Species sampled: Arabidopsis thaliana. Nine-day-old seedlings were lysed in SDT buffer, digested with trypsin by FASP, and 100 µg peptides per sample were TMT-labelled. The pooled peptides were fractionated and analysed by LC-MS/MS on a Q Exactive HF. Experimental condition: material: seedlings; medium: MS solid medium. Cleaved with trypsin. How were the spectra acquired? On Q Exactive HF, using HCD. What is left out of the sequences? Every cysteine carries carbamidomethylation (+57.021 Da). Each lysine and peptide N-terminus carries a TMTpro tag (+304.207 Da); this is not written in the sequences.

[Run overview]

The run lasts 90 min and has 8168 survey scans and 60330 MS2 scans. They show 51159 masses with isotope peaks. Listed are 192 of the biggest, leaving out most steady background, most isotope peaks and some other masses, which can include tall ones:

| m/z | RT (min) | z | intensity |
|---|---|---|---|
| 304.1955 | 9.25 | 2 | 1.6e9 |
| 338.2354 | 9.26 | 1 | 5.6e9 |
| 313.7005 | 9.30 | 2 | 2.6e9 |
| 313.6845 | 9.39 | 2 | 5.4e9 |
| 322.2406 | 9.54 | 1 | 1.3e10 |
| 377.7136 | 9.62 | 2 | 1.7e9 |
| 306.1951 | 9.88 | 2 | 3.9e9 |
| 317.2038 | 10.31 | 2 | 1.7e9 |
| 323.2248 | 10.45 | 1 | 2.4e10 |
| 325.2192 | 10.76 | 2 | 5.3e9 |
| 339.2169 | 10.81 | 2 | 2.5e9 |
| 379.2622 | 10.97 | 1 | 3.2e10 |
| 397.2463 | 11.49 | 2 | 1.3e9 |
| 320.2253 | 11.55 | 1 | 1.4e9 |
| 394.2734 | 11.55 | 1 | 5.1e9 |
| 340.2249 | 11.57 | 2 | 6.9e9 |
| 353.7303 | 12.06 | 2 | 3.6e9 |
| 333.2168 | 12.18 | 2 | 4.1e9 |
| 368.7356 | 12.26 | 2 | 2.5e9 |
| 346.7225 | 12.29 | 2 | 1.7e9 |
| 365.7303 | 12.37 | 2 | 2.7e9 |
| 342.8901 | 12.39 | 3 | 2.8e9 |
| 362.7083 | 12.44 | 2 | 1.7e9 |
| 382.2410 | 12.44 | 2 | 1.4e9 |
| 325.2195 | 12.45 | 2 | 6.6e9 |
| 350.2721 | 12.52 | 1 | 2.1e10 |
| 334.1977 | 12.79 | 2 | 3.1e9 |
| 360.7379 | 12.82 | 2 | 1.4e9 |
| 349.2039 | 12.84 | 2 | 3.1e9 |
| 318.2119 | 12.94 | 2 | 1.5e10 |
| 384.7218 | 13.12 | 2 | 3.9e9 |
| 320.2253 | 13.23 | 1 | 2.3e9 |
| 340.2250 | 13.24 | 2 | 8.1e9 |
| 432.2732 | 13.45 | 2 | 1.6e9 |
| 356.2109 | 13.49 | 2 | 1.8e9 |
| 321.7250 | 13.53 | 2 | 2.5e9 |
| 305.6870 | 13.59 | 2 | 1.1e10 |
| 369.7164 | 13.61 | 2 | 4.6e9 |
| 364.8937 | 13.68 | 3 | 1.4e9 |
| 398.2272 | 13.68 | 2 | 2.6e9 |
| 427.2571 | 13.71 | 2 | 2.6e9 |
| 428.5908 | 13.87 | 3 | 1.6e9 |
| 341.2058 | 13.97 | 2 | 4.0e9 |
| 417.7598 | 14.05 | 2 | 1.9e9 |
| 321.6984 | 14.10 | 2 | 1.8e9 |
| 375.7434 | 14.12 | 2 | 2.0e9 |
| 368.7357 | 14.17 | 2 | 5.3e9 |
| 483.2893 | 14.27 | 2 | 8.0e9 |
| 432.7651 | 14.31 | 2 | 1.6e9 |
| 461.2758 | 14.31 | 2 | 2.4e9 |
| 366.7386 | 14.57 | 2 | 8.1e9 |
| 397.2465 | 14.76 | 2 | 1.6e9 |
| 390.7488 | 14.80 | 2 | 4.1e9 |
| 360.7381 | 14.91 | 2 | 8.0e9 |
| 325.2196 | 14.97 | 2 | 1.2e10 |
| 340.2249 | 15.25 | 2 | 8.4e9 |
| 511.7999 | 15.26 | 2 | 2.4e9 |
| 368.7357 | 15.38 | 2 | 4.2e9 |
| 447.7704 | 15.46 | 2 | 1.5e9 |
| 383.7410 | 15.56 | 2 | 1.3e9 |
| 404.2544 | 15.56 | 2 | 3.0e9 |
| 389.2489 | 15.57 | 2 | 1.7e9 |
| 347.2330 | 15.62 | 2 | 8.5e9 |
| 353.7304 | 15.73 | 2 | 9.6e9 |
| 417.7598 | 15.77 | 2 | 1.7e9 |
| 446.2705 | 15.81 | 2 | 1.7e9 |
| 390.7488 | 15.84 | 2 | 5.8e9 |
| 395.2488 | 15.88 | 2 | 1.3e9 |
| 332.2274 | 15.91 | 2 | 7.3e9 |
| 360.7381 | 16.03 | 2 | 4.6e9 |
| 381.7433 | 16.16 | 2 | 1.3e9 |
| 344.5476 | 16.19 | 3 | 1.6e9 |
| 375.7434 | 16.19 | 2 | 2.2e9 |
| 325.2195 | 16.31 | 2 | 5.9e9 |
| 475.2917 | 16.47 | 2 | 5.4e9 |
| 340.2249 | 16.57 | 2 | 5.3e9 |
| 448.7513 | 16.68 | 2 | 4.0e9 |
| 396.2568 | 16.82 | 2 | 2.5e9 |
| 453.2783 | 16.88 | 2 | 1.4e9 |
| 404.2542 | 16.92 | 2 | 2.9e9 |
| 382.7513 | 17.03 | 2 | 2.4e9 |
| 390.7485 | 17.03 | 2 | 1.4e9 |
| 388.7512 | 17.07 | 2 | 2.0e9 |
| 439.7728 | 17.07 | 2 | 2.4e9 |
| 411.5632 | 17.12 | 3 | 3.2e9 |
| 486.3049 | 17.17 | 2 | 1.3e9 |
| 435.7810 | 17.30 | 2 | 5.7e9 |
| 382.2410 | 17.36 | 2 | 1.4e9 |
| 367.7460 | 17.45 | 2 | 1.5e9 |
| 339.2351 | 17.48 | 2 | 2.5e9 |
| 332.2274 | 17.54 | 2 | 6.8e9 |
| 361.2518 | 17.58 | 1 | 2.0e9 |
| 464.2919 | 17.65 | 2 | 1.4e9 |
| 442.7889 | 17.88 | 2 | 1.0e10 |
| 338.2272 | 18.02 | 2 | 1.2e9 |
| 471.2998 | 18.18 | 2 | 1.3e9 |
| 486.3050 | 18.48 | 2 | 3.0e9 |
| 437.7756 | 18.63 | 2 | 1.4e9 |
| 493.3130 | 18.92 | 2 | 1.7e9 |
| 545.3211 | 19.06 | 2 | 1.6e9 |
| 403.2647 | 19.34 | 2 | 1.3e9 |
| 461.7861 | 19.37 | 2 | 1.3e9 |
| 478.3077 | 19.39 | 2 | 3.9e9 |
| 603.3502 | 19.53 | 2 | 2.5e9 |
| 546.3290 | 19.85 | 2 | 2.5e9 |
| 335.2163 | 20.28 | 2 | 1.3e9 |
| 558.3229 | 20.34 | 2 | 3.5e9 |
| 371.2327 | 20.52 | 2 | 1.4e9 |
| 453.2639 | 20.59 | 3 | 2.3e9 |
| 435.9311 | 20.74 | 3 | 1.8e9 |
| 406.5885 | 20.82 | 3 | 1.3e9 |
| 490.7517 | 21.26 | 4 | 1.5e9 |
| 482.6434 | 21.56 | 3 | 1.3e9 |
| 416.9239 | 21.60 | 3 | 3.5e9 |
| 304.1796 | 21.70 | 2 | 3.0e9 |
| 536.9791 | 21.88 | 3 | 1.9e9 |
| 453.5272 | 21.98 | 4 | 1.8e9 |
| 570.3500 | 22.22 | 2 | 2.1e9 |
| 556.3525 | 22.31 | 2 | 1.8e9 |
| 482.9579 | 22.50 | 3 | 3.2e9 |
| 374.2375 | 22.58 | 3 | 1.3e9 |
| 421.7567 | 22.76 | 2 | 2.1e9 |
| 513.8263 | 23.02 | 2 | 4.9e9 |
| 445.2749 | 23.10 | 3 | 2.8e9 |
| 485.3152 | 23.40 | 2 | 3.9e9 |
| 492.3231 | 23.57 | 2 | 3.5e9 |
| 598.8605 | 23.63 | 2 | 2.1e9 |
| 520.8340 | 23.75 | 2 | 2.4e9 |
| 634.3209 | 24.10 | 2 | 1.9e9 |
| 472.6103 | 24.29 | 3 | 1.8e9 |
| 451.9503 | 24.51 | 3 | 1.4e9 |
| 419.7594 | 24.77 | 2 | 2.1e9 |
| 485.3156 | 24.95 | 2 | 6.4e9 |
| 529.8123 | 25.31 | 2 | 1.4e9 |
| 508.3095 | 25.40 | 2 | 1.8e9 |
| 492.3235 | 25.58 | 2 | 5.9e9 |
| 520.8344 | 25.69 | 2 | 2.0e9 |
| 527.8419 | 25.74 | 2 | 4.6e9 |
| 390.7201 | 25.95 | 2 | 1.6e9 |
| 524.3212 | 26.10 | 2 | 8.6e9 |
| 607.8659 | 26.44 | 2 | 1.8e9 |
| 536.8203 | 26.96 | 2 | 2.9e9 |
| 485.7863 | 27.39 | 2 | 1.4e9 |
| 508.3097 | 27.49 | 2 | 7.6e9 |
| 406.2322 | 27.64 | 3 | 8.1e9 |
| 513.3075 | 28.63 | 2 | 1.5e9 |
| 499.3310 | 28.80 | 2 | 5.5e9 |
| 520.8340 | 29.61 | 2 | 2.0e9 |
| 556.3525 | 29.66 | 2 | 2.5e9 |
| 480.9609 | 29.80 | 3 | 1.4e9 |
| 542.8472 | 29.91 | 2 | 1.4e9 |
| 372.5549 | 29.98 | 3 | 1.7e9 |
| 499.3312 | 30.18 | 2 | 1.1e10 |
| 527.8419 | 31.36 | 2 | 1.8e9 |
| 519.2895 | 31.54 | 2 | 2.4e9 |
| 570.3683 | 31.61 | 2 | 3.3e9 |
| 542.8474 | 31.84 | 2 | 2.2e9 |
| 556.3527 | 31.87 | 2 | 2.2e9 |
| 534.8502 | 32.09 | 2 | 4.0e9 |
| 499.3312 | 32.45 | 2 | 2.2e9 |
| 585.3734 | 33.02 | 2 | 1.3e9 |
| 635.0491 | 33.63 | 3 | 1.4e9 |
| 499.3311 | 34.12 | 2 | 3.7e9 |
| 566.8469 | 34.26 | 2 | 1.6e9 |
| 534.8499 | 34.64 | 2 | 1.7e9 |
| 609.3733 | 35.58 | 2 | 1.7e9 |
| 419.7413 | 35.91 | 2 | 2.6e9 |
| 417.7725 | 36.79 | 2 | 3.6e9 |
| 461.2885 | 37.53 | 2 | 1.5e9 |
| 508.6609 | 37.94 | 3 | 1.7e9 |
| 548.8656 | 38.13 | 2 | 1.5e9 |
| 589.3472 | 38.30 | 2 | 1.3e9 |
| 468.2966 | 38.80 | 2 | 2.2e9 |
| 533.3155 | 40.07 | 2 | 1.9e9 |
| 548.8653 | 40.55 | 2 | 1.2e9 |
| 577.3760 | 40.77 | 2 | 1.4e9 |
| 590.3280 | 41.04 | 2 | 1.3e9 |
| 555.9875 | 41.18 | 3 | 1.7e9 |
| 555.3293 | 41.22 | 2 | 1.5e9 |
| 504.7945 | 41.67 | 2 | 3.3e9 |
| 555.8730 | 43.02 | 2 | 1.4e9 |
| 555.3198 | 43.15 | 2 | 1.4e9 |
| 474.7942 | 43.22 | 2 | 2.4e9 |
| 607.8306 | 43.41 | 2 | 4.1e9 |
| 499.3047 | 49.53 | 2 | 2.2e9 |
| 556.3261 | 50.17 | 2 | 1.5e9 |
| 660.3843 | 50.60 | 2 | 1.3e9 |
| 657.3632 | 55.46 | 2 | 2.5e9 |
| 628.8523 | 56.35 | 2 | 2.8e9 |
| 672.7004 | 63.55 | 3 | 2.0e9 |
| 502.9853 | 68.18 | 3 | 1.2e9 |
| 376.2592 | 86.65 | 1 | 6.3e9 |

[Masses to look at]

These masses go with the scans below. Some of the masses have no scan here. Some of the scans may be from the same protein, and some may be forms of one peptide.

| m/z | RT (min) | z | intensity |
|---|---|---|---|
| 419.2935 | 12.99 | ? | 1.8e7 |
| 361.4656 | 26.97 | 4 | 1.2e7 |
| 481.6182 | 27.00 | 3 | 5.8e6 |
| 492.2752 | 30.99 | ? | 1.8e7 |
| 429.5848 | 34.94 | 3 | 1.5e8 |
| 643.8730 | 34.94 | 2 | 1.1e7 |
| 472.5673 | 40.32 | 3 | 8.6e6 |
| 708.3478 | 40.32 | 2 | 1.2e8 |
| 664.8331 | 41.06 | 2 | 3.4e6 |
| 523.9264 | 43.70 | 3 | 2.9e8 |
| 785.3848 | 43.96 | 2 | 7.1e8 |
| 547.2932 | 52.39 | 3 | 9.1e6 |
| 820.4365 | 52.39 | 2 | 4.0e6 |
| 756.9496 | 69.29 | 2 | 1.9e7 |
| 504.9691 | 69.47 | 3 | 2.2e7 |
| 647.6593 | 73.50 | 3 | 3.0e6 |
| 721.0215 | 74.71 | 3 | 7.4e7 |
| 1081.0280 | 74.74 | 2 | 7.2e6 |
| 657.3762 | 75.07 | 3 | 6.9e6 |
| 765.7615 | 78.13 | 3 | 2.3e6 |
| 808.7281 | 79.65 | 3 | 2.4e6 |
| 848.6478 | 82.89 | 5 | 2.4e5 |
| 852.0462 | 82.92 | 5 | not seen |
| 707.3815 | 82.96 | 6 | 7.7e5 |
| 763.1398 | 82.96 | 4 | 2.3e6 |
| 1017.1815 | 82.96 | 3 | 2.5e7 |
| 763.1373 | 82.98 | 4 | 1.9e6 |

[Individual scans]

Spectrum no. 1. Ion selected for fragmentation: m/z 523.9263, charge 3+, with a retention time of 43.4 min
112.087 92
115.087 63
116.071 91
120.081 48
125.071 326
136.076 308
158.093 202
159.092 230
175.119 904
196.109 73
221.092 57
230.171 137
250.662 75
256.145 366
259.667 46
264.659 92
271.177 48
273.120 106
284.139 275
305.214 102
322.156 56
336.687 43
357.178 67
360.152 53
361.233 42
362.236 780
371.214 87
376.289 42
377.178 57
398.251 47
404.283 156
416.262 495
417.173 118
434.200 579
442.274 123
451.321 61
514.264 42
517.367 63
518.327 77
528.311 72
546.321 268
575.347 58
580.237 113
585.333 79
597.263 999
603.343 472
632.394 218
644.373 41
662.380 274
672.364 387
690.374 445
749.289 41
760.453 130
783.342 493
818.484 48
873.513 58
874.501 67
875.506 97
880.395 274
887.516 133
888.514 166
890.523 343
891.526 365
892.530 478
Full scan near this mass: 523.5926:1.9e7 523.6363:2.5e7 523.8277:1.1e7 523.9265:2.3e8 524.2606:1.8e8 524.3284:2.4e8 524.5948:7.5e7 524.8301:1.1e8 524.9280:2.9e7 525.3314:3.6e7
Fragment ions: y1 (175.119), y3 (377.178), y4 (434.200), y5 (597.263), y6 (783.342), y7 (880.395), b1 (362.236), b3 (546.321), b4 (603.343), b5 (690.374), y1-NH3 (158.093), y2-NH3 (273.120), y3-NH3 (360.152), y4-NH3 (417.173), y5-NH3 (580.237), b3-H2O (528.311), b4-H2O (585.333), b5-H2O (672.364), a3 (518.327), a4 (575.347), a5 (662.380), YG internal (221.092), PW-CO internal (256.145), PW internal (284.139), imm(R-NH3) (112.087), imm(Y) (136.076), imm(W) (159.092), intact tag (305.214)
Match: GPSGSPWYGSDR (almost certain, 99%)

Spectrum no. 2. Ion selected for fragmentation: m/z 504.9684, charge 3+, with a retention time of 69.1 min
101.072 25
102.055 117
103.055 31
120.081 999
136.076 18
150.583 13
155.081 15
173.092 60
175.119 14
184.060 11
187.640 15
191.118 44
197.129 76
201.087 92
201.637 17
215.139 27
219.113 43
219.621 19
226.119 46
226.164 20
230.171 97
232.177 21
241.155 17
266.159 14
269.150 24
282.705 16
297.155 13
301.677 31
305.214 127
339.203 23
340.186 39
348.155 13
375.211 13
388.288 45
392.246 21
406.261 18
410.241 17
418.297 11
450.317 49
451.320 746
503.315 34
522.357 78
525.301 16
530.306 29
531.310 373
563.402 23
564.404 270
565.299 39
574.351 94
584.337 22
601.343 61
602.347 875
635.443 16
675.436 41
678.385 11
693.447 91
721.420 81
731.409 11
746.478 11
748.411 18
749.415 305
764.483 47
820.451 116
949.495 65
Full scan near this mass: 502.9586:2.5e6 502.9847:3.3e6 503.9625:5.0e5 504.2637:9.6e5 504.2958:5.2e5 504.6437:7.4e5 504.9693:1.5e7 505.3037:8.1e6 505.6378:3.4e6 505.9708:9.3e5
Fragment ions: y1 (451.320), y1++ (226.164), y2 (564.404), y2++ (282.705), y3 (693.447), y4 (764.483), b2 (531.310), b3 (602.347), b4 (749.415), b5 (820.451), b6 (949.495), y3-H2O (675.436), y4-H2O (746.478), b3-H2O (584.337), b4-H2O (731.409), a2 (503.315), a3 (574.351), a4 (721.420), EA-CO internal (173.092), AF-CO internal (191.118), EA internal (201.087), AF internal (219.113), EAF internal (348.155), imm(E) (102.055), imm(F) (120.081), intact tag (305.214)
Match: PEAFAELK (almost certain, 99%)

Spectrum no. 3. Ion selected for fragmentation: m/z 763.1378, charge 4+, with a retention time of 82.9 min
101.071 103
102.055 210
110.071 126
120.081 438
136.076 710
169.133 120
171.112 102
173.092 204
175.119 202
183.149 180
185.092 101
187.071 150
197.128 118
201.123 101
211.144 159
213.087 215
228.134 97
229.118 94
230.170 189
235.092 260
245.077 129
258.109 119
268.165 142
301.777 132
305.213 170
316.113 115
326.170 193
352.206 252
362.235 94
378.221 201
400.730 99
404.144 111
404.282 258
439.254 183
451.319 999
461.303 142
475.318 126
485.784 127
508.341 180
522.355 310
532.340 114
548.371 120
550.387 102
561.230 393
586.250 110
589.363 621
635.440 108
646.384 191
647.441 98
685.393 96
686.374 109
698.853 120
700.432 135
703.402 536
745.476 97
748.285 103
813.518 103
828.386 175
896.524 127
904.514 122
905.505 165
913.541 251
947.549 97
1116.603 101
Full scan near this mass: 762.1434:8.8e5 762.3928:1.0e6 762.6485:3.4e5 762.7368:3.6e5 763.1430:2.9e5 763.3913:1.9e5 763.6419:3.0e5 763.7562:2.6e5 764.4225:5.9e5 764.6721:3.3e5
Fragment ions: y2 (235.092), y7 (686.374), b1 (404.282), b2 (475.318), b3 (532.340), b4 (646.384), b5 (703.402), b7 (913.541), b5-H2O (685.393), b7-NH3 (896.524), GEA internal (258.109), GPL internal (268.165), AED internal (316.113), DPL internal (326.170), PGGSFD internal (561.230), imm(E) (102.055), imm(F) (120.081), imm(Y) (136.076), intact tag (305.213)
Match: VAGNGPLGEAEDLLYPGGSFDPLGLATD (highly likely, 90%)

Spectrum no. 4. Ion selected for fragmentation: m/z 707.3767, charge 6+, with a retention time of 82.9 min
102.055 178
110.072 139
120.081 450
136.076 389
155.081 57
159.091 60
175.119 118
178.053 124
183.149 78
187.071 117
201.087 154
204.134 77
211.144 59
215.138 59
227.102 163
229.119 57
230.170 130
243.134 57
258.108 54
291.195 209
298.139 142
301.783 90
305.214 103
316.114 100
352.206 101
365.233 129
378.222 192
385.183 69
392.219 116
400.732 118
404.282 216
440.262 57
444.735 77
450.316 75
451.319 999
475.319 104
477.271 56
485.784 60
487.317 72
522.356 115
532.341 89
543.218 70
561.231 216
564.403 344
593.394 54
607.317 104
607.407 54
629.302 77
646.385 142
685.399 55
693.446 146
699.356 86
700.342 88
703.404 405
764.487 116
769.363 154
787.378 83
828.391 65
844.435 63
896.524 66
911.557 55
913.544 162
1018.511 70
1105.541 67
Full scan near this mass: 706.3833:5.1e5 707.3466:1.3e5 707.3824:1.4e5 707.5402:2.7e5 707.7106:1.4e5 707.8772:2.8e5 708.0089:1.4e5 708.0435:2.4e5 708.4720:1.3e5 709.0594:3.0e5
Compared with scan 3, this peptide measures about 1189.69 Da heavier. The two peak together, so the shorter may have broken off the longer in the ion source. Shared peaks include that scan's b1, b2, b3, b4, b5 and b7.
Fragment ions: y1 (451.319), y2 (564.403), y3 (693.446), y4 (764.487), y5 (911.557), b1 (404.282), b2 (475.319), b3 (532.341), b4 (646.385), b5 (703.404), b7 (913.544), b5-H2O (685.399), b7-NH3 (896.524), GP internal (155.081), PL-CO internal (183.149), GE internal (187.071), EA internal (201.087), PL internal (211.144), EL-CO internal (215.138), PE internal (227.102), DL internal (229.119), EL internal (243.134), GEA internal (258.108), PEA internal (298.139), AED internal (316.114), PGGSFD internal (561.231), imm(E) (102.055), imm(F) (120.081), imm(Y) (136.076), intact tag (305.214)
Match: VAGNGPLGEAEDLLYPGGSFDPLGLATDPEAFAELK (highly likely, 90%)

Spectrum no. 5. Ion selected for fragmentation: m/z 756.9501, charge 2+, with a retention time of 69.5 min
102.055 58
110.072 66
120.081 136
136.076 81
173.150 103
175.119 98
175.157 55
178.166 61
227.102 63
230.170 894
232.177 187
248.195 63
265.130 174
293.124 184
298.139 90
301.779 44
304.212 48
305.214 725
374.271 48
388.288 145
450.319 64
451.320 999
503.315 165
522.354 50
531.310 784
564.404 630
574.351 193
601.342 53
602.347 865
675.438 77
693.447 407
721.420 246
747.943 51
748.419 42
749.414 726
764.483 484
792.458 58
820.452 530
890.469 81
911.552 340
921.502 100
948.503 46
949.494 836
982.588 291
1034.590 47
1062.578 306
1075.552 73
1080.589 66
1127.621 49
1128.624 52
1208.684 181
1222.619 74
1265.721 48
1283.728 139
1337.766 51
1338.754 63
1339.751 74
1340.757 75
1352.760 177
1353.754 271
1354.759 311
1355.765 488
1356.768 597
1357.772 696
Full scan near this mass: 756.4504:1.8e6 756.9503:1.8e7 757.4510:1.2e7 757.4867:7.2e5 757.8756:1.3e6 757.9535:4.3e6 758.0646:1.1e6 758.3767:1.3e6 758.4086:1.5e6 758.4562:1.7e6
Same neutral mass as scan 2, in a different charge state and at about the same time. The peaks in common include scan 2's b3, b4, b5, b6, y1, y2, y3 and y4.
Fragment ions: y1 (451.320), y2 (564.404), y3 (693.447), y4 (764.483), y5 (911.552), y6 (982.588), b2 (531.310), b3 (602.347), b4 (749.414), b5 (820.452), b6 (949.494), b7 (1062.578), y3-H2O (675.438), a1 (374.271), a2 (503.315), a3 (574.351), a4 (721.420), a5 (792.458), a6 (921.502), a7 (1034.590), prec-H2O++ (747.943), imm(E) (102.055), imm(F) (120.081), intact tag (305.214)
Match: PEAFAELK (almost certain, 99%)

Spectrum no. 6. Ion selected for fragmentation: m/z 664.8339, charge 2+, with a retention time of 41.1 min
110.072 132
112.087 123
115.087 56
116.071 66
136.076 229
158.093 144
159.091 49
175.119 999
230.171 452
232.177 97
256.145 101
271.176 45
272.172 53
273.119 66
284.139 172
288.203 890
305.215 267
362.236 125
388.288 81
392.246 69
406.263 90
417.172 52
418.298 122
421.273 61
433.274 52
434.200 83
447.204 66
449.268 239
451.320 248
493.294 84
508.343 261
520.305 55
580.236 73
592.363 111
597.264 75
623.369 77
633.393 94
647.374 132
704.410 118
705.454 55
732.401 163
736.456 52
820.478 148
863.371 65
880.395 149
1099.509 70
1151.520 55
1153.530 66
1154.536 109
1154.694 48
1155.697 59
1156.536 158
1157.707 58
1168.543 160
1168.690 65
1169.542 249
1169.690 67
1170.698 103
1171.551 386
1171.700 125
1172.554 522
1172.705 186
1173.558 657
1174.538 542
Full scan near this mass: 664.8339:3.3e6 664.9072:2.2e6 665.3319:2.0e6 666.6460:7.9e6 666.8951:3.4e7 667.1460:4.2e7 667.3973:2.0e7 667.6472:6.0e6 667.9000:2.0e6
Relative to scan 1, this peptide measures about 241.10 Da lighter. Recurring here: scan 1's b1, y1, y4, y5 and y7. Shifted by that mass: scan 1's b5 to 449.268 (b2 here).
Fragment ions: y1 (175.119), y4 (434.200), y5 (597.264), y7 (880.395), b1 (362.236), b2 (449.268), b4 (732.401), b8 (1154.536), y1-NH3 (158.093), y2-NH3 (273.119), y4-NH3 (417.172), y5-NH3 (580.236), y7-NH3 (863.371), a2 (421.273), a4 (704.410), PWY internal (447.204), imm(R-NH3) (112.087), imm(Y) (136.076), imm(W) (159.091), intact tag (305.215)
Match: GSPWYGSDR (almost certain, 99%)

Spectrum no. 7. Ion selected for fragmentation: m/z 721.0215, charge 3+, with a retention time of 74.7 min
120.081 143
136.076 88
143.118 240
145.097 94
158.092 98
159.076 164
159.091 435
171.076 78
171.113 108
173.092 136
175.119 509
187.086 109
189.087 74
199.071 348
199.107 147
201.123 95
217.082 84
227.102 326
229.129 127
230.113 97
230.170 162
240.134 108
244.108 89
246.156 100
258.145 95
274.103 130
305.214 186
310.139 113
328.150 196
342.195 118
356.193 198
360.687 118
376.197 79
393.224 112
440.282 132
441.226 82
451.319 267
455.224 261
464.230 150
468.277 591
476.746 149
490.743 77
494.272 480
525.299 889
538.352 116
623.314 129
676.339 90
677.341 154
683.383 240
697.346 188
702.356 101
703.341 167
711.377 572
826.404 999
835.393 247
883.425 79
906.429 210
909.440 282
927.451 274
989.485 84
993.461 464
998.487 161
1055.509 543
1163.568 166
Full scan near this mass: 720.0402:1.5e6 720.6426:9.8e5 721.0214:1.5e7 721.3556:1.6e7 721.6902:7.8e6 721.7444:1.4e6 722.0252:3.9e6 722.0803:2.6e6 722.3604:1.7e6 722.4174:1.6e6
Fragment ions: y1 (175.119), y2 (246.156), y3 (393.224), y4 (494.272), y5 (623.314), y6++ (360.687), y7 (835.393), y8 (906.429), y9 (993.461), y11 (1163.568), b1 (468.277), b2 (525.299), b3 (711.377), b4 (826.404), b5 (927.451), b6 (998.487), b7 (1055.509), y1-NH3 (158.092), y2-NH3 (229.129), y3-NH3 (376.197), y6-H2O (702.356), y6-NH3 (703.341), b5-H2O (909.440), a1 (440.282), a3 (683.383), GL-CO internal (143.118), TA-CO internal (145.097), SA internal (159.076), GL internal (171.113), TA internal (173.092), DT-CO internal (189.087), DT-H2O internal (199.071), PE-CO internal (199.107), LS internal (201.123), DT internal (217.082), PE internal (227.102), TAG internal (230.113), GLS-H2O internal (240.134), GW internal (244.108), GLS internal (258.145), SAD internal (274.103), PET-H2O internal (310.139), PET internal (328.150), imm(F) (120.081), imm(Y) (136.076), imm(W) (159.091), intact tag (305.214)
Match: YGWDTAGLSADPETFAR (almost certain, 99%)

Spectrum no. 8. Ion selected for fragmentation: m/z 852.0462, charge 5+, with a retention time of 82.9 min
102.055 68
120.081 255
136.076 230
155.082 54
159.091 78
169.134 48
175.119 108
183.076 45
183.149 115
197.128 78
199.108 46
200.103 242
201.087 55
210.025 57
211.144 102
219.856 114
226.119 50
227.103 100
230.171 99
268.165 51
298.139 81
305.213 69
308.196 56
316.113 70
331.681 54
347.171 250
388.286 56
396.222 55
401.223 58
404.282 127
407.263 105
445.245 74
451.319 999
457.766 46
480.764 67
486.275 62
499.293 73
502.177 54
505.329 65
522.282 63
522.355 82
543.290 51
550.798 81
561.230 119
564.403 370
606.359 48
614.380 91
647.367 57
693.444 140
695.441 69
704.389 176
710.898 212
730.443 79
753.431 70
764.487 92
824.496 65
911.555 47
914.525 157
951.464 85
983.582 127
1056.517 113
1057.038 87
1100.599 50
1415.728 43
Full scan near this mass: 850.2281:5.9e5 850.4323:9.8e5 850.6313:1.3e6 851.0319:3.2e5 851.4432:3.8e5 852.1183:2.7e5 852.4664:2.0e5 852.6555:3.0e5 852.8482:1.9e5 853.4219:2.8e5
Against scan 5, the neutral mass is about 2743.31 Da heavier. Recurring here: that scan's y1, y2, y3, y4 and y5.
Fragment ions: y1 (451.319), y2 (564.403), y3 (693.444), y4 (764.487), y5 (911.555), b1 (404.282), b4 (647.367), b5 (704.389), b7 (914.525), b9 (1100.599), GPL internal (268.165), PEA internal (298.139), PGGSFD internal (561.230), imm(E) (102.055), imm(F) (120.081), imm(Y) (136.076), intact tag (305.213)
Match: VAGDGPLGESEDLLYPGGSFDPLGLATDPEAFAELK (highly likely, 90%)

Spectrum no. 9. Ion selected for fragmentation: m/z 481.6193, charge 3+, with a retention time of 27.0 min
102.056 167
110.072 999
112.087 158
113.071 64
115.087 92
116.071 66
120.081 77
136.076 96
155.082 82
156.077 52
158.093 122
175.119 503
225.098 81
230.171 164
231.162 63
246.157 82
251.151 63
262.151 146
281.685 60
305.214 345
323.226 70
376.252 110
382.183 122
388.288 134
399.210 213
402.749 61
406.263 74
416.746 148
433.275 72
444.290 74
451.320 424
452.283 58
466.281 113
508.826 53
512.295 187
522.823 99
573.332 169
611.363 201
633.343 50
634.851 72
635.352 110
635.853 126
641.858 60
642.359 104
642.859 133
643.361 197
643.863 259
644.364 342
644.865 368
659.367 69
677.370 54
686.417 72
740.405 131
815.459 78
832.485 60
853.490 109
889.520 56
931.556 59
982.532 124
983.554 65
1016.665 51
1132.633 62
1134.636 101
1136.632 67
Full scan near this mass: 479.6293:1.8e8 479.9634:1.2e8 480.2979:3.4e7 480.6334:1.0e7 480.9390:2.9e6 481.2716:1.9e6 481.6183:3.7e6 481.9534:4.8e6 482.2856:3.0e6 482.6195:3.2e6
Fragment ions: y1 (175.119), y2 (262.151), y3 (399.210), y4 (512.295), y5 (611.363), y6 (740.405), y7 (853.490), y8 (982.532), b1++ (231.162), b4 (832.485), b4++ (416.746), b5 (931.556), b5++ (466.281), b6++ (522.823), y1-NH3 (158.093), y3-NH3 (382.183), b2-NH3 (573.332), b3-NH3 (686.417), b4-NH3 (815.459), HS internal (225.098), IH internal (251.151), imm(E) (102.056), imm(H) (110.072), imm(R-NH3) (112.087), intact tag (305.214)
Match: RELEVIHSR (almost certain, 99%)

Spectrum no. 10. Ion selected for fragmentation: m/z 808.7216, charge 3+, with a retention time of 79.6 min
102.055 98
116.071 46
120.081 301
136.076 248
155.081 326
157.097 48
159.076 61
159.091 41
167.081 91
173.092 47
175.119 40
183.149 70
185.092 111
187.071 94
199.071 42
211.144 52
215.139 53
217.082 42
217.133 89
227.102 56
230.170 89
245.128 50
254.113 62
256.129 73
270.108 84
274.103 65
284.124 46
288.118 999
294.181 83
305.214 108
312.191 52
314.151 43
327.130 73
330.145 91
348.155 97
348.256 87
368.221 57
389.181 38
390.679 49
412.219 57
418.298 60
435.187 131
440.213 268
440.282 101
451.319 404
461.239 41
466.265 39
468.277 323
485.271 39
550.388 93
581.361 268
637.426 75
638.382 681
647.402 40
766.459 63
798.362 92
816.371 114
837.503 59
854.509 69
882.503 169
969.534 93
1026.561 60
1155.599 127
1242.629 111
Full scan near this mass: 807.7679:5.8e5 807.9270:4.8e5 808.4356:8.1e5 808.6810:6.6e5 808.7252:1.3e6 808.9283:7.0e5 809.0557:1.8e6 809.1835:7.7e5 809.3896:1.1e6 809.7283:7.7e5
Fragment ions: y3 (288.118), y4 (435.187), b1 (468.277), b2 (581.361), b3 (638.382), b5 (882.503), b6 (969.534), b7 (1026.561), b8 (1155.599), b9 (1242.629), y3-H2O (270.108), a1 (440.282), a5 (854.509), GP internal (155.081), SP-CO internal (157.097), TG internal (159.076), SP-H2O internal (167.081), SP internal (185.092), GE internal (187.071), ES-H2O internal (199.071), LT internal (215.139), ES internal (217.082), PF-CO internal (217.133), PF internal (245.128), SGE internal (274.103), PSY-H2O internal (330.145), PSY internal (348.155), GPFS internal (389.181), PSYL internal (461.239), imm(E) (102.055), imm(F) (120.081), imm(Y) (136.076), intact tag (305.214)
Match: YLGPFSGESPSYLTGEFPGD (almost certain, 99%)

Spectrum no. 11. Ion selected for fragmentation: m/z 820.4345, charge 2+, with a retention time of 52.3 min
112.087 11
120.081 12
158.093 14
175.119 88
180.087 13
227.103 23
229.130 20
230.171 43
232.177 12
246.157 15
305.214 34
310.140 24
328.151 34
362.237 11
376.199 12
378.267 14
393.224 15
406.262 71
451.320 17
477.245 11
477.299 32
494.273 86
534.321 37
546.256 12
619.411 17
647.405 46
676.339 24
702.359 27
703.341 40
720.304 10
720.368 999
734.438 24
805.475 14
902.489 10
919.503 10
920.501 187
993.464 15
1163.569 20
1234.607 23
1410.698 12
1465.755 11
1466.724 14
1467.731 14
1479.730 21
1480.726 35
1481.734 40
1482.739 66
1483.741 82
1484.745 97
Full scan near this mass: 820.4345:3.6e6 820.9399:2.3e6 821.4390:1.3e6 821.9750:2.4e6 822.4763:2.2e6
Against scan 7, this peptide measures about 521.19 Da lighter. Shared peaks include scan 7's y1, y2, y3, y4, y9 and y11. Shifted by that mass: that scan's b5 to 406.262 (b1 here), b6 to 477.299 (b2 here), b7 to 534.321 (b3 here).
Fragment ions: y1 (175.119), y2 (246.157), y3 (393.224), y4 (494.273), y6 (720.368), y9 (993.464), y11 (1163.569), y12 (1234.607), b1 (406.262), b2 (477.299), b3 (534.321), b4 (647.405), b5 (734.438), b6 (805.475), b7 (920.501), b12 (1465.755), y1-NH3 (158.093), y2-NH3 (229.130), y3-NH3 (376.199), y4-NH3 (477.245), y6-H2O (702.359), y6-NH3 (703.341), b7-H2O (902.489), a1 (378.267), a4 (619.411), PE internal (227.103), PET-H2O internal (310.140), PET internal (328.151), PETFA internal (546.256), imm(R-NH3) (112.087), imm(F) (120.081), intact tag (305.214)
Match: TAGLSADPETFAR (almost certain, 99%)

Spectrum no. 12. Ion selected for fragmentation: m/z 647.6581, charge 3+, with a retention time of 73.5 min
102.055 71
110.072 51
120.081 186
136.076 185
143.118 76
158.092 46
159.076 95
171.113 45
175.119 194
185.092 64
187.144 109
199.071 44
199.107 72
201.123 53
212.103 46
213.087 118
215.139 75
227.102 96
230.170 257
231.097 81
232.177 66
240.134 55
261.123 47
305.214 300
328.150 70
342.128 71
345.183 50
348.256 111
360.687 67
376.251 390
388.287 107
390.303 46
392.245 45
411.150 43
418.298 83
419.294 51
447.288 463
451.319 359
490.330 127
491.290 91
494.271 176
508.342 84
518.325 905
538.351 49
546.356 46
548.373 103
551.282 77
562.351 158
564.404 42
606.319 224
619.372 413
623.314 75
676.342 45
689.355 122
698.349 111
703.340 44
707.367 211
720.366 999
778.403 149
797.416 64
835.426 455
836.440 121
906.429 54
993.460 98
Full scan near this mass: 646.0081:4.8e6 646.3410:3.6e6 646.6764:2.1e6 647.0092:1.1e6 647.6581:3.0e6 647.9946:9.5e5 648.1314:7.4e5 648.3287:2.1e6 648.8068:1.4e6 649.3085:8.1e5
Against scan 7, this peptide measures about 220.09 Da lighter. The peaks in common include scan 7's y1, y4, y5, y6++, y8 and y9. Shifted by that mass: that scan's b3 to 491.290 (b1 here), b4 to 606.319 (b2 here), b5 to 707.367 (b3 here), b6 to 778.403 (b4 here), b7 to 835.426 (b5 here).
Fragment ions: y1 (175.119), y4 (494.271), y5 (623.314), y6 (720.366), y6++ (360.687), y8 (906.429), y9 (993.460), b1 (491.290), b2 (606.319), b3 (707.367), b4 (778.403), b5 (835.426), y1-NH3 (158.092), y6-NH3 (703.340), b3-H2O (689.355), PET internal (328.150), DPE internal (342.128), imm(E) (102.055), imm(F) (120.081), intact tag (305.214)
Match: WDTAGLSADPETFAR (almost certain, 99%)

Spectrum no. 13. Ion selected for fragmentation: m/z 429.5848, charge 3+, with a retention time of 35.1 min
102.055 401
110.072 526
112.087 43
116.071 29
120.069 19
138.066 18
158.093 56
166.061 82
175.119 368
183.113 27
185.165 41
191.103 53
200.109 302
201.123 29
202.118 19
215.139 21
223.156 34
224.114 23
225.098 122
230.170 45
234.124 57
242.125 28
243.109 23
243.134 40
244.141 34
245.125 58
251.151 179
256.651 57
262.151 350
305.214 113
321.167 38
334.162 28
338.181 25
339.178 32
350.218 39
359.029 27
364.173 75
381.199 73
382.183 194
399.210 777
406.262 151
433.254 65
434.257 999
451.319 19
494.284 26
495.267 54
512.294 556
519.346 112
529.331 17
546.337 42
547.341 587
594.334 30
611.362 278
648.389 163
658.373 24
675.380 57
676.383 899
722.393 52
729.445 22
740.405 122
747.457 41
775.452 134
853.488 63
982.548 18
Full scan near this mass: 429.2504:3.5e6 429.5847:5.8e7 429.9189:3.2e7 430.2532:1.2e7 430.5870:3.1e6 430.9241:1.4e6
Relative to scan 9, the neutral mass is about 156.10 Da lighter. The peaks in common include that scan's y1, y2, y3, y4, y5, y6 and y7. Moved by the same mass: scan 9's b4 to 676.383 (b3 here), b5 to 775.452 (b4 here).
Fragment ions: y1 (175.119), y2 (262.151), y3 (399.210), y3++ (200.109), y4 (512.294), y4++ (256.651), y5 (611.362), y6 (740.405), y7 (853.488), b1 (434.257), b2 (547.341), b3 (676.383), b4 (775.452), y1-NH3 (158.093), y2-H2O (244.141), y2-NH3 (245.125), y3-H2O (381.199), y3-NH3 (382.183), y3-H2O++ (191.103), y4-H2O (494.284), y4-NH3 (495.267), y5-NH3 (594.334), y6-H2O (722.393), b2-H2O (529.331), b3-H2O (658.373), a1 (406.262), a2 (519.346), a3 (648.389), a4 (747.457), LE-CO internal (215.139), IH-CO internal (223.156), HS internal (225.098), LE internal (243.134), IH internal (251.151), IHS internal (338.181), VIH internal (350.218), imm(E) (102.055), imm(H) (110.072), imm(R-NH3) (112.087), intact tag (305.214)
Match: ELEVIHSR (almost certain, 99%)

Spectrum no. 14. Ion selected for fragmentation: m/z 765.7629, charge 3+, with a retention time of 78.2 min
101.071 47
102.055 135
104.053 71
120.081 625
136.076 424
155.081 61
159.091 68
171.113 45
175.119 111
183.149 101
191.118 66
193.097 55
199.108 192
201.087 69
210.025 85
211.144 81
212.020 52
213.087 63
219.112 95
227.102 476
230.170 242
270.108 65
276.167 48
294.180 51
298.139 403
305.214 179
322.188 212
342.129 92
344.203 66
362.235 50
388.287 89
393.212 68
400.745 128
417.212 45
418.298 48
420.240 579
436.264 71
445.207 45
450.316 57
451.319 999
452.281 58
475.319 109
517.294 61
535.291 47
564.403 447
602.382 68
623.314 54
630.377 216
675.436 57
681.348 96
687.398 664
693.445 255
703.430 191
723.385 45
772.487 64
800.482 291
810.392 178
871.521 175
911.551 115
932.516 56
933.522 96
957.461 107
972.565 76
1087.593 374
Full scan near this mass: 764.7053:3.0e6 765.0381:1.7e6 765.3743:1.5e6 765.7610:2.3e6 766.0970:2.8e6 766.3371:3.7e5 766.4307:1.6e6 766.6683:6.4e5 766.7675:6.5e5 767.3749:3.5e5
Against scan 5, the neutral mass is about 782.38 Da heavier. Recurring here: that scan's y1, y2, y3 and y5.
Fragment ions: y1 (451.319), y2 (564.403), y3 (693.445), y5 (911.551), b1 (420.240), b2 (517.294), b3 (630.377), b4 (687.398), b5 (800.482), b6 (871.521), b7 (972.565), b8 (1087.593), y3-H2O (675.436), a3 (602.382), a5 (772.487), LG internal (171.113), PL-CO internal (183.149), AF-CO internal (191.118), PE-CO internal (199.108), EA internal (201.087), PL internal (211.144), DP internal (213.087), AF internal (219.112), PE internal (227.102), PEA internal (298.139), DPE internal (342.129), PEAF internal (445.207), imm(E) (102.055), imm(F) (120.081), intact tag (305.214)
Match: DPLGLATDPEAFAELK (almost certain, 99%)

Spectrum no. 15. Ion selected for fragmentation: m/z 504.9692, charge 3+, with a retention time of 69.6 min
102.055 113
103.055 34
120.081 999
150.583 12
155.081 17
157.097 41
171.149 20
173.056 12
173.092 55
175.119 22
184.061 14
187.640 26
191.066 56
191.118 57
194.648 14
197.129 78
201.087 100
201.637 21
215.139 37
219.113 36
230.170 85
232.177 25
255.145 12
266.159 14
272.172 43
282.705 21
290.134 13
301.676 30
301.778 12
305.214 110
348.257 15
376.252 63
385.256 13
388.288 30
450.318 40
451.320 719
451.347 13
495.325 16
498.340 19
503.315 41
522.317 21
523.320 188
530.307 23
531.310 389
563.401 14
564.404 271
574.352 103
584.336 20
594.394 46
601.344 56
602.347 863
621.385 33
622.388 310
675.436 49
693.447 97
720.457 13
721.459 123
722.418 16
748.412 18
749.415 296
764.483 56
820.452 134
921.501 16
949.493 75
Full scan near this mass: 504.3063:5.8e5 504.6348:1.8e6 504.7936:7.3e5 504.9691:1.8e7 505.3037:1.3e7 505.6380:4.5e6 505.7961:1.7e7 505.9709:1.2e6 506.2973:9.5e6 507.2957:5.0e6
The same neutral mass as scan 5, in a different charge state and at about the same time. The peaks in common include that scan's b3, b4, b5, b6, y1, y2, y3 and y4.
Fragment ions: y1 (451.320), y2 (564.404), y2++ (282.705), y3 (693.447), y4 (764.483), b2 (531.310), b3 (602.347), b4 (749.415), b5 (820.452), b6 (949.493), y3-H2O (675.436), b3-H2O (584.336), a2 (503.315), a3 (574.352), a6 (921.501), EA-CO internal (173.092), AF-CO internal (191.118), EA internal (201.087), AF internal (219.113), imm(E) (102.055), imm(F) (120.081), intact tag (305.214)
Match: PEAFAELK (almost certain, 99%)

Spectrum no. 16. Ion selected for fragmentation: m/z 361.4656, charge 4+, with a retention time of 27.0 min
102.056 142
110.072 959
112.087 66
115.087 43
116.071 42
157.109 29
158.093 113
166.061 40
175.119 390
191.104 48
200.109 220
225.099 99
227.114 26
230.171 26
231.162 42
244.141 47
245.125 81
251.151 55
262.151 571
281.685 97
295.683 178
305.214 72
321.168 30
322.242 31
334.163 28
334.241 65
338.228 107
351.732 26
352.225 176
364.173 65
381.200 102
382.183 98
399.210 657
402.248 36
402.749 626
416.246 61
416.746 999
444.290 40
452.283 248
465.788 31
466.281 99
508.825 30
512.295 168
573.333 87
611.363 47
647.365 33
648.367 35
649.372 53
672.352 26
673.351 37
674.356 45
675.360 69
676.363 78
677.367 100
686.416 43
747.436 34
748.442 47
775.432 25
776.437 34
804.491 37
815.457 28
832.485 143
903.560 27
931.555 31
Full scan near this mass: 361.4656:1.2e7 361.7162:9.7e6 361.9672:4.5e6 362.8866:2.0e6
Same neutral mass as scan 9, at another charge and at about the same time. The peaks in common include that scan's b4++, b5, b5++, y1, y2, y3, y4 and y5.
Fragment ions: y1 (175.119), y2 (262.151), y3 (399.210), y3++ (200.109), y4 (512.295), y5 (611.363), b1++ (231.162), b2++ (295.683), b3++ (352.225), b4 (832.485), b4++ (416.746), b5 (931.555), b5++ (466.281), y1-H2O (157.109), y1-NH3 (158.093), y2-H2O (244.141), y2-NH3 (245.125), y3-H2O (381.200), y3-NH3 (382.183), y3-H2O++ (191.104), b2-NH3 (573.333), b3-NH3 (686.416), b4-NH3 (815.457), a4 (804.491), a5 (903.560), HS internal (225.099), IH internal (251.151), imm(E) (102.056), imm(H) (110.072), imm(R-NH3) (112.087), intact tag (305.214)
Match: RELEVIHSR (almost certain, 99%)

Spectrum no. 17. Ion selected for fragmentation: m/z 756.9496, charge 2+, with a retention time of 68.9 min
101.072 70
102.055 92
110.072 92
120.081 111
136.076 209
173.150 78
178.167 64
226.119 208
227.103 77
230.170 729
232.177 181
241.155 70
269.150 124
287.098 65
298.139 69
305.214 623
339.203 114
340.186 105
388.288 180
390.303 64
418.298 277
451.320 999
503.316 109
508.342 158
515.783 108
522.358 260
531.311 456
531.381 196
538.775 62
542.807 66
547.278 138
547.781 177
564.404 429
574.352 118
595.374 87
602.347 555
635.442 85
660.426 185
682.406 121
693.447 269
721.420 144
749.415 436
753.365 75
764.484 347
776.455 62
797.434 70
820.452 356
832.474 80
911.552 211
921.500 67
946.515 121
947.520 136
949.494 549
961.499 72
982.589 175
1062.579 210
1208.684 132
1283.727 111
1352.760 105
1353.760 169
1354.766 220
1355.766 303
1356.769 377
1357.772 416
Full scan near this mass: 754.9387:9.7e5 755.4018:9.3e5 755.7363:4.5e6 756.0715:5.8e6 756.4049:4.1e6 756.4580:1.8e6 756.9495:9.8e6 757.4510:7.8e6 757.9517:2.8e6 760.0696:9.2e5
Same precursor as scan 5. Shared peaks include scan 5's b6, b7, y1, y2, y3, y4, y5 and y6.
Fragment ions: y1 (451.320), y2 (564.404), y3 (693.447), y4 (764.484), y5 (911.552), y6 (982.589), b2 (531.311), b3 (602.347), b4 (749.415), b5 (820.452), b6 (949.494), b7 (1062.579), a2 (503.316), a3 (574.352), a4 (721.420), a6 (921.500), imm(E) (102.055), imm(F) (120.081), intact tag (305.214)
Match: PEAFAELK (almost certain, 99%)

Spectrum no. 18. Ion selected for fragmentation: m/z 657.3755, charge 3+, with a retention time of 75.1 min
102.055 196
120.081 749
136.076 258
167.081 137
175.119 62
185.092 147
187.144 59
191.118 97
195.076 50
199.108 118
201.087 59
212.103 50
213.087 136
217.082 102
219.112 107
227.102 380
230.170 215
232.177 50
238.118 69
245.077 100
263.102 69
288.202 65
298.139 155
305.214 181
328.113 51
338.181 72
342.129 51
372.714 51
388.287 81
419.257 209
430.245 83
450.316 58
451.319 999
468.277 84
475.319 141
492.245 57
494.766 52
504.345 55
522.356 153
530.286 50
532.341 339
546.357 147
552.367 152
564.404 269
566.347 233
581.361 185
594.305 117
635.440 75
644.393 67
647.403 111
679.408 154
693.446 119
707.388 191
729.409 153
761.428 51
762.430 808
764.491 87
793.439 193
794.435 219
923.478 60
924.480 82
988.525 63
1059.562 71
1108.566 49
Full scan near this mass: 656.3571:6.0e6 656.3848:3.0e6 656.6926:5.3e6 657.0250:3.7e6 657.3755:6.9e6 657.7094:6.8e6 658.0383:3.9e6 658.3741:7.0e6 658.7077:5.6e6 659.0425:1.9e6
Against scan 14, this peptide measures about 325.16 Da lighter. The peaks in common include scan 14's y1, y2 and y3. Moved by the same mass: that scan's b5 to 475.319 (b2 here), b6 to 546.357 (b3 here), b7 to 647.403 (b4 here), b8 to 762.430 (b5 here).
Fragment ions: y1 (451.319), y2 (564.404), y3 (693.446), b2 (475.319), b3 (546.357), b4 (647.403), b5 (762.430), b7 (988.525), b8 (1059.562), PEA internal (298.139), DPE internal (342.129), imm(E) (102.055), imm(F) (120.081), intact tag (305.214)
Match: GLATDPEAFAELK (almost certain, 99%)

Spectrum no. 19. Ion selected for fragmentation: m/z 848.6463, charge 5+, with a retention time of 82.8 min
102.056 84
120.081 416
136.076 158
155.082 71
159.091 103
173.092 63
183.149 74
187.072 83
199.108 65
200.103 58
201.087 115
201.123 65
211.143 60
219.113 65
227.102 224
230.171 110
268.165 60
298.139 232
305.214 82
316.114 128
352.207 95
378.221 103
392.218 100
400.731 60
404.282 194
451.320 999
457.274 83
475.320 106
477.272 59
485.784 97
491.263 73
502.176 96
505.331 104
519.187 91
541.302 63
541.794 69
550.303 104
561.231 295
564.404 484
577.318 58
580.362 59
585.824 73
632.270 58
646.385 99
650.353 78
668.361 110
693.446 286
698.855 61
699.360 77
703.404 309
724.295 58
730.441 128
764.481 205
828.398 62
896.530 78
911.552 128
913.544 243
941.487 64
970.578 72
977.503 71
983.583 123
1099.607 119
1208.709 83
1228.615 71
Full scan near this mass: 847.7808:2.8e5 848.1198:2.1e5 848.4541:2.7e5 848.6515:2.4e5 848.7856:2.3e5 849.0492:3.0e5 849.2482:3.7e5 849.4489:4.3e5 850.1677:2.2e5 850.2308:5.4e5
The same neutral mass as scan 4, at another charge and at about the same time. The peaks in common include that scan's b4, b5, b7, y1, y2, y3, y4 and y5.
Fragment ions: y1 (451.320), y2 (564.404), y3 (693.446), y4 (764.481), y5 (911.552), b1 (404.282), b2 (475.320), b4 (646.385), b5 (703.404), b7 (913.544), b9 (1099.607), GP internal (155.082), AT internal (173.092), PL-CO internal (183.149), GE internal (187.072), PE-CO internal (199.108), EA internal (201.087), PL internal (211.143), AF internal (219.113), PE internal (227.102), GPL internal (268.165), PEA internal (298.139), AED internal (316.114), PGGSFD internal (561.231), imm(E) (102.056), imm(F) (120.081), imm(Y) (136.076), intact tag (305.214)
Match: VAGNGPLGEAEDLLYPGGSFDPLGLATDPEAFAELK (highly likely, 90%)

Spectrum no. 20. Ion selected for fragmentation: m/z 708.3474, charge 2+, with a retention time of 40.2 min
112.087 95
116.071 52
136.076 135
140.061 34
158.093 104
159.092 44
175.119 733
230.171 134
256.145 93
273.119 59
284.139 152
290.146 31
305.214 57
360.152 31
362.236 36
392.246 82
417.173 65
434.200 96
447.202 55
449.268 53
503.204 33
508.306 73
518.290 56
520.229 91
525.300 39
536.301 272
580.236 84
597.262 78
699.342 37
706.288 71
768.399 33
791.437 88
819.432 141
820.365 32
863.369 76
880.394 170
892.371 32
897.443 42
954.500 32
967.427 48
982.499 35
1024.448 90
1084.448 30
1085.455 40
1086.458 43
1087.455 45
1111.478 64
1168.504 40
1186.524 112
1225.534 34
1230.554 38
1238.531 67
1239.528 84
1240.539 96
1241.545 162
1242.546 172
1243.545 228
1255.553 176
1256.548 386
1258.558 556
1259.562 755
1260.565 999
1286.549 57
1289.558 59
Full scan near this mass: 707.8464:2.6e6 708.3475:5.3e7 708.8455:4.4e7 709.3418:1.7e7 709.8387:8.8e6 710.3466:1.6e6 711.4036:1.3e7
Against scan 6, the neutral mass is about 87.03 Da heavier. The peaks in common include scan 6's y1, y4, y5 and y7. Moved by the same mass: that scan's b1 to 449.268 (b2 here), b2 to 536.301 (b3 here), b4 to 819.432 (b5 here).
Fragment ions: y1 (175.119), y2 (290.146), y4 (434.200), y5 (597.262), y7 (880.394), y8 (967.427), y9 (1024.448), b1 (392.246), b2 (449.268), b3 (536.301), b5 (819.432), b6 (982.499), y1-NH3 (158.093), y2-NH3 (273.119), y3-NH3 (360.152), y4-NH3 (417.173), y5-NH3 (580.236), y7-NH3 (863.369), b3-H2O (518.290), a3 (508.306), a5 (791.437), a6 (954.500), prec-H2O++ (699.342), PWY internal (447.202), PWYGSD internal (706.288), imm(R-NH3) (112.087), imm(Y) (136.076), imm(W) (159.092), intact tag (305.214)
Match: SGSPWYGSDR (almost certain, 99%)

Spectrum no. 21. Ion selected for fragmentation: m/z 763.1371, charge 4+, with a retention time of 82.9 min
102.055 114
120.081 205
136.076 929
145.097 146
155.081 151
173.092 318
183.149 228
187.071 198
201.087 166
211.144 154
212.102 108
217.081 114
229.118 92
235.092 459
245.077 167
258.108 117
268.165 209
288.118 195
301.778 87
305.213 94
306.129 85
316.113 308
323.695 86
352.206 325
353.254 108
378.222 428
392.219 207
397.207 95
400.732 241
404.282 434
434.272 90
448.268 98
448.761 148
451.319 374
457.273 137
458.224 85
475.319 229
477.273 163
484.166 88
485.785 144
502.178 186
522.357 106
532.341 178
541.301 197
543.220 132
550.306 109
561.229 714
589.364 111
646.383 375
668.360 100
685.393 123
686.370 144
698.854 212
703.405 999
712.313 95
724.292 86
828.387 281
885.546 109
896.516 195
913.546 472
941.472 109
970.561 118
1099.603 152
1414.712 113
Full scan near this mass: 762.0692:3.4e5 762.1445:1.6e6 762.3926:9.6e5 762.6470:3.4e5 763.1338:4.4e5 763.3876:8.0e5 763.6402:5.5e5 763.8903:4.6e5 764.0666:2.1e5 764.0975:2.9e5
Same precursor as scan 3 and at about the same time. The peaks in common include that scan's b1, b2, b3, b4, b5, b7, y2 and y7.
Fragment ions: y2 (235.092), y3 (306.129), y7 (686.370), b1 (404.282), b2 (475.319), b3 (532.341), b4 (646.383), b5 (703.405), b7 (913.546), b8 (970.561), b9 (1099.603), b12 (1414.712), y2-H2O (217.081), y3-H2O (288.118), y5-H2O (458.224), y7-H2O (668.360), b5-H2O (685.393), b7-NH3 (896.516), a7 (885.546), AT-CO internal (145.097), GP internal (155.081), AT internal (173.092), PL-CO internal (183.149), GE internal (187.071), EA internal (201.087), PL internal (211.144), PGG internal (212.102), DL internal (229.118), ED internal (245.077), GEA internal (258.108), GPL internal (268.165), AED internal (316.113), PLGE internal (397.207), PGGSFD internal (561.229), imm(E) (102.055), imm(F) (120.081), imm(Y) (136.076), intact tag (305.213)
Match: VAGNGPLGEAEDLLYPGGSFDPLGLATD (highly likely, 90%)

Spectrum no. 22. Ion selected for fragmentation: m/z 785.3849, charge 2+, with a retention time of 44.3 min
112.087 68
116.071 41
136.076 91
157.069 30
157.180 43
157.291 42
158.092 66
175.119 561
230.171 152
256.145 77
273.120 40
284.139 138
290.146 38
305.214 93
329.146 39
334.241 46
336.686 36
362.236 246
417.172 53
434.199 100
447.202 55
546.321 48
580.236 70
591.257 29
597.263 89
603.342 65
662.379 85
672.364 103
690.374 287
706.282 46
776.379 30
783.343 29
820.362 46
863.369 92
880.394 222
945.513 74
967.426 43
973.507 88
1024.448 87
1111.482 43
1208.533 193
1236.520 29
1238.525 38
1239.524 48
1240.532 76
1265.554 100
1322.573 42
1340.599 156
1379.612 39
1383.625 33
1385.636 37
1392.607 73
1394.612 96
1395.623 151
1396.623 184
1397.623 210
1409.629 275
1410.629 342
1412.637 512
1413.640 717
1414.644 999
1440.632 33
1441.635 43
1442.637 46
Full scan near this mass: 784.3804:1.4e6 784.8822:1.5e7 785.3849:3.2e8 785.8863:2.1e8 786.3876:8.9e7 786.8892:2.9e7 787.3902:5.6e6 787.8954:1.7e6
Same neutral mass as scan 1, at another charge. The peaks in common include that scan's b3, b4, b5, y1, y4, y5, y6 and y7.
Fragment ions: y1 (175.119), y2 (290.146), y4 (434.199), y5 (597.263), y6 (783.343), y7 (880.394), y8 (967.426), y9 (1024.448), y10 (1111.482), y11 (1208.533), b1 (362.236), b3 (546.321), b4 (603.342), b5 (690.374), b7 (973.507), y1-NH3 (158.092), y2-NH3 (273.120), y4-NH3 (417.172), y5-NH3 (580.236), y7-NH3 (863.369), b5-H2O (672.364), a1 (334.241), a5 (662.379), a7 (945.513), prec-H2O++ (776.379), PSGS internal (329.146), PWY internal (447.202), PWYGS internal (591.257), PWYGSD internal (706.282), imm(R-NH3) (112.087), imm(Y) (136.076), intact tag (305.214)
Match: GPSGSPWYGSDR (almost certain, 99%)

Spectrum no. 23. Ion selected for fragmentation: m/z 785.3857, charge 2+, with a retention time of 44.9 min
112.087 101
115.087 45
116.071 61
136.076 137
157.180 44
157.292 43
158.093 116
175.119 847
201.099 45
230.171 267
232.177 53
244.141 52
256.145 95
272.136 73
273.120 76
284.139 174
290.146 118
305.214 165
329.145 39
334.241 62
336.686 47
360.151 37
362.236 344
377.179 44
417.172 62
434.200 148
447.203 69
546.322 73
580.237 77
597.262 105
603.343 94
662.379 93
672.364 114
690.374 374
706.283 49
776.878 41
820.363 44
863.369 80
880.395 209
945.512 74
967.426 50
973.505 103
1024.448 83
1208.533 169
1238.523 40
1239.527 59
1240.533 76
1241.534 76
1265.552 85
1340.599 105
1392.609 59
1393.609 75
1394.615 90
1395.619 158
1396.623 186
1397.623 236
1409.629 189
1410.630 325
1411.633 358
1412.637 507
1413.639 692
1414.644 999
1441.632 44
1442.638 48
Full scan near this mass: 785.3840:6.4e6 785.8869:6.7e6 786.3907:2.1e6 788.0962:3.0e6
The same neutral mass as scan 1, in a different charge state. Recurring here: that scan's b3, b4, b5, y1, y3, y4, y5 and y7.
Fragment ions: y1 (175.119), y2 (290.146), y3 (377.179), y4 (434.200), y5 (597.262), y7 (880.395), y8 (967.426), y9 (1024.448), y11 (1208.533), b1 (362.236), b3 (546.322), b4 (603.343), b5 (690.374), b7 (973.505), y1-NH3 (158.093), y2-H2O (272.136), y2-NH3 (273.120), y3-NH3 (360.151), y4-NH3 (417.172), y5-NH3 (580.237), y7-NH3 (863.369), b5-H2O (672.364), a1 (334.241), a5 (662.379), a7 (945.512), prec-NH3++ (776.878), PSGS internal (329.145), PWY internal (447.203), PWYGSD internal (706.283), imm(R-NH3) (112.087), imm(Y) (136.076), intact tag (305.214)
Match: GPSGSPWYGSDR (almost certain, 99%)

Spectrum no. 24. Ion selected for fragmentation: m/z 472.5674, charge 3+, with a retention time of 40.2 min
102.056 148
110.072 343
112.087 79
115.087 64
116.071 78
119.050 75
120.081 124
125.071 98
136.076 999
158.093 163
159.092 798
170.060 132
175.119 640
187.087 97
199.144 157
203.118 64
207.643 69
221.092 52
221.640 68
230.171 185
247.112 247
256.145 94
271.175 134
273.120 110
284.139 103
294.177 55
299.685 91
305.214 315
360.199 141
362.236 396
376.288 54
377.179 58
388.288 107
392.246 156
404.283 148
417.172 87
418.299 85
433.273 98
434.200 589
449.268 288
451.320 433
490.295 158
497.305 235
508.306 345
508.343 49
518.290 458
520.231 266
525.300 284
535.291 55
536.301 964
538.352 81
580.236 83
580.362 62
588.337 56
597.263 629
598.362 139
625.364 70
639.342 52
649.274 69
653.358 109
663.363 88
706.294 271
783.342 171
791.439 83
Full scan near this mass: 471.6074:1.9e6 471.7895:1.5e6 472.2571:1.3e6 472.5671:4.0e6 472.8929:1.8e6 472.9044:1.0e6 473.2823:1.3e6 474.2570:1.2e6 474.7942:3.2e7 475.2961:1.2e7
The same neutral mass as scan 20, at another charge and at about the same time. Recurring here: that scan's b1, b2, b3, y1, y4 and y5.
Fragment ions: y1 (175.119), y3 (377.179), y4 (434.200), y5 (597.263), y6 (783.342), b1 (392.246), b2 (449.268), b3 (536.301), y1-NH3 (158.093), y2-NH3 (273.120), y4-NH3 (417.172), y5-NH3 (580.236), b3-H2O (518.290), a3 (508.306), YG internal (221.092), PW-CO internal (256.145), PW internal (284.139), imm(R-NH3) (112.087), imm(Y) (136.076), imm(W) (159.092), intact tag (305.214)
Match: SGSPWYGSDR (almost certain, 99%)

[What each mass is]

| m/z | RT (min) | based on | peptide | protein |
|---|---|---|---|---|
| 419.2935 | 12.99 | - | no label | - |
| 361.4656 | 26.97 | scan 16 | RELEVIHSR | LHCB1.1 (or a close relative) |
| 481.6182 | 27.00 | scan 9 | RELEVIHSR | LHCB1.1 (or a close relative) |
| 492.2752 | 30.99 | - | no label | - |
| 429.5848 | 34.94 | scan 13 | ELEVIHSR | LHCB1.1 (or a close relative) |
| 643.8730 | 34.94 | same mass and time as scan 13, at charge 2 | ELEVIHSR | LHCB1.1 (or a close relative) |
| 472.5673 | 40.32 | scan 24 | SGSPWYGSDR | LHCB1.1 (or a close relative) |
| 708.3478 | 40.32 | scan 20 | SGSPWYGSDR | LHCB1.1 (or a close relative) |
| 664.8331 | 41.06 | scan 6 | GSPWYGSDR | LHCB1.1 (or a close relative) |
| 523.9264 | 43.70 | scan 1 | GPSGSPWYGSDR | LHCB1.1 (or a close relative) |
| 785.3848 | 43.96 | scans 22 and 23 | GPSGSPWYGSDR | LHCB1.1 (or a close relative) |
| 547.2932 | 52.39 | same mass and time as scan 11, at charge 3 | TAGLSADPETFAR | LHCB1.1 (or a close relative) |
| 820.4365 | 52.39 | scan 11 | TAGLSADPETFAR | LHCB1.1 (or a close relative) |
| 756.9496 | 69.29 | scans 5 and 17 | PEAFAELK | LHCB1.1 (or a close relative) |
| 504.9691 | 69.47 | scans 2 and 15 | PEAFAELK | LHCB1.1 (or a close relative) |
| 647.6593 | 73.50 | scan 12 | WDTAGLSADPETFAR | LHCB1.1 (or a close relative) |
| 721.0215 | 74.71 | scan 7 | YGWDTAGLSADPETFAR | LHCB1.1 (or a close relative) |
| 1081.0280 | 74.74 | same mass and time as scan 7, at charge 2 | YGWDTAGLSADPETFAR | LHCB1.1 (or a close relative) |
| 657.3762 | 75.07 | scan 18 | GLATDPEAFAELK | LHCB1.1 (or a close relative) |
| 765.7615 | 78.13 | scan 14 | DPLGLATDPEAFAELK | LHCB1.1 (or a close relative) |
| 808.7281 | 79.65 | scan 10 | YLGPFSGESPSYLTGEFPGD | LHCB1.1 (or a close relative) |
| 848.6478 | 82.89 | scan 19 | VAGNGPLGEAEDLLYPGGSFDPLGLATDPEAFAELK | LHCB1.1 (or a close relative) |
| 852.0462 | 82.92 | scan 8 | VAGDGPLGESEDLLYPGGSFDPLGLATDPEAFAELK | a variant or close relative of LHCB1.1 |
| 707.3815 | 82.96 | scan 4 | VAGNGPLGEAEDLLYPGGSFDPLGLATDPEAFAELK | LHCB1.1 (or a close relative) |
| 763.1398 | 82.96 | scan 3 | VAGNGPLGEAEDLLYPGGSFDPLGLATD | LHCB1.1 (or a close relative) |
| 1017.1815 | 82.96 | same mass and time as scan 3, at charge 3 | VAGNGPLGEAEDLLYPGGSFDPLGLATD | LHCB1.1 (or a close relative) |
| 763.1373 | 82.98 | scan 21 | VAGNGPLGEAEDLLYPGGSFDPLGLATD | LHCB1.1 (or a close relative) |

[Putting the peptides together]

- Scans 1, 2, 3, 4, 5, 6, 7, 8, 9, 10, 11, 12, 13, 14, 15, 16, 17, 18, 19, 20, 21, 22, 23 and 24: 15 peptides of Chlorophyll a-b binding protein 2, chloroplastic (LHCB1.1, P0CJ48) or of its close relatives.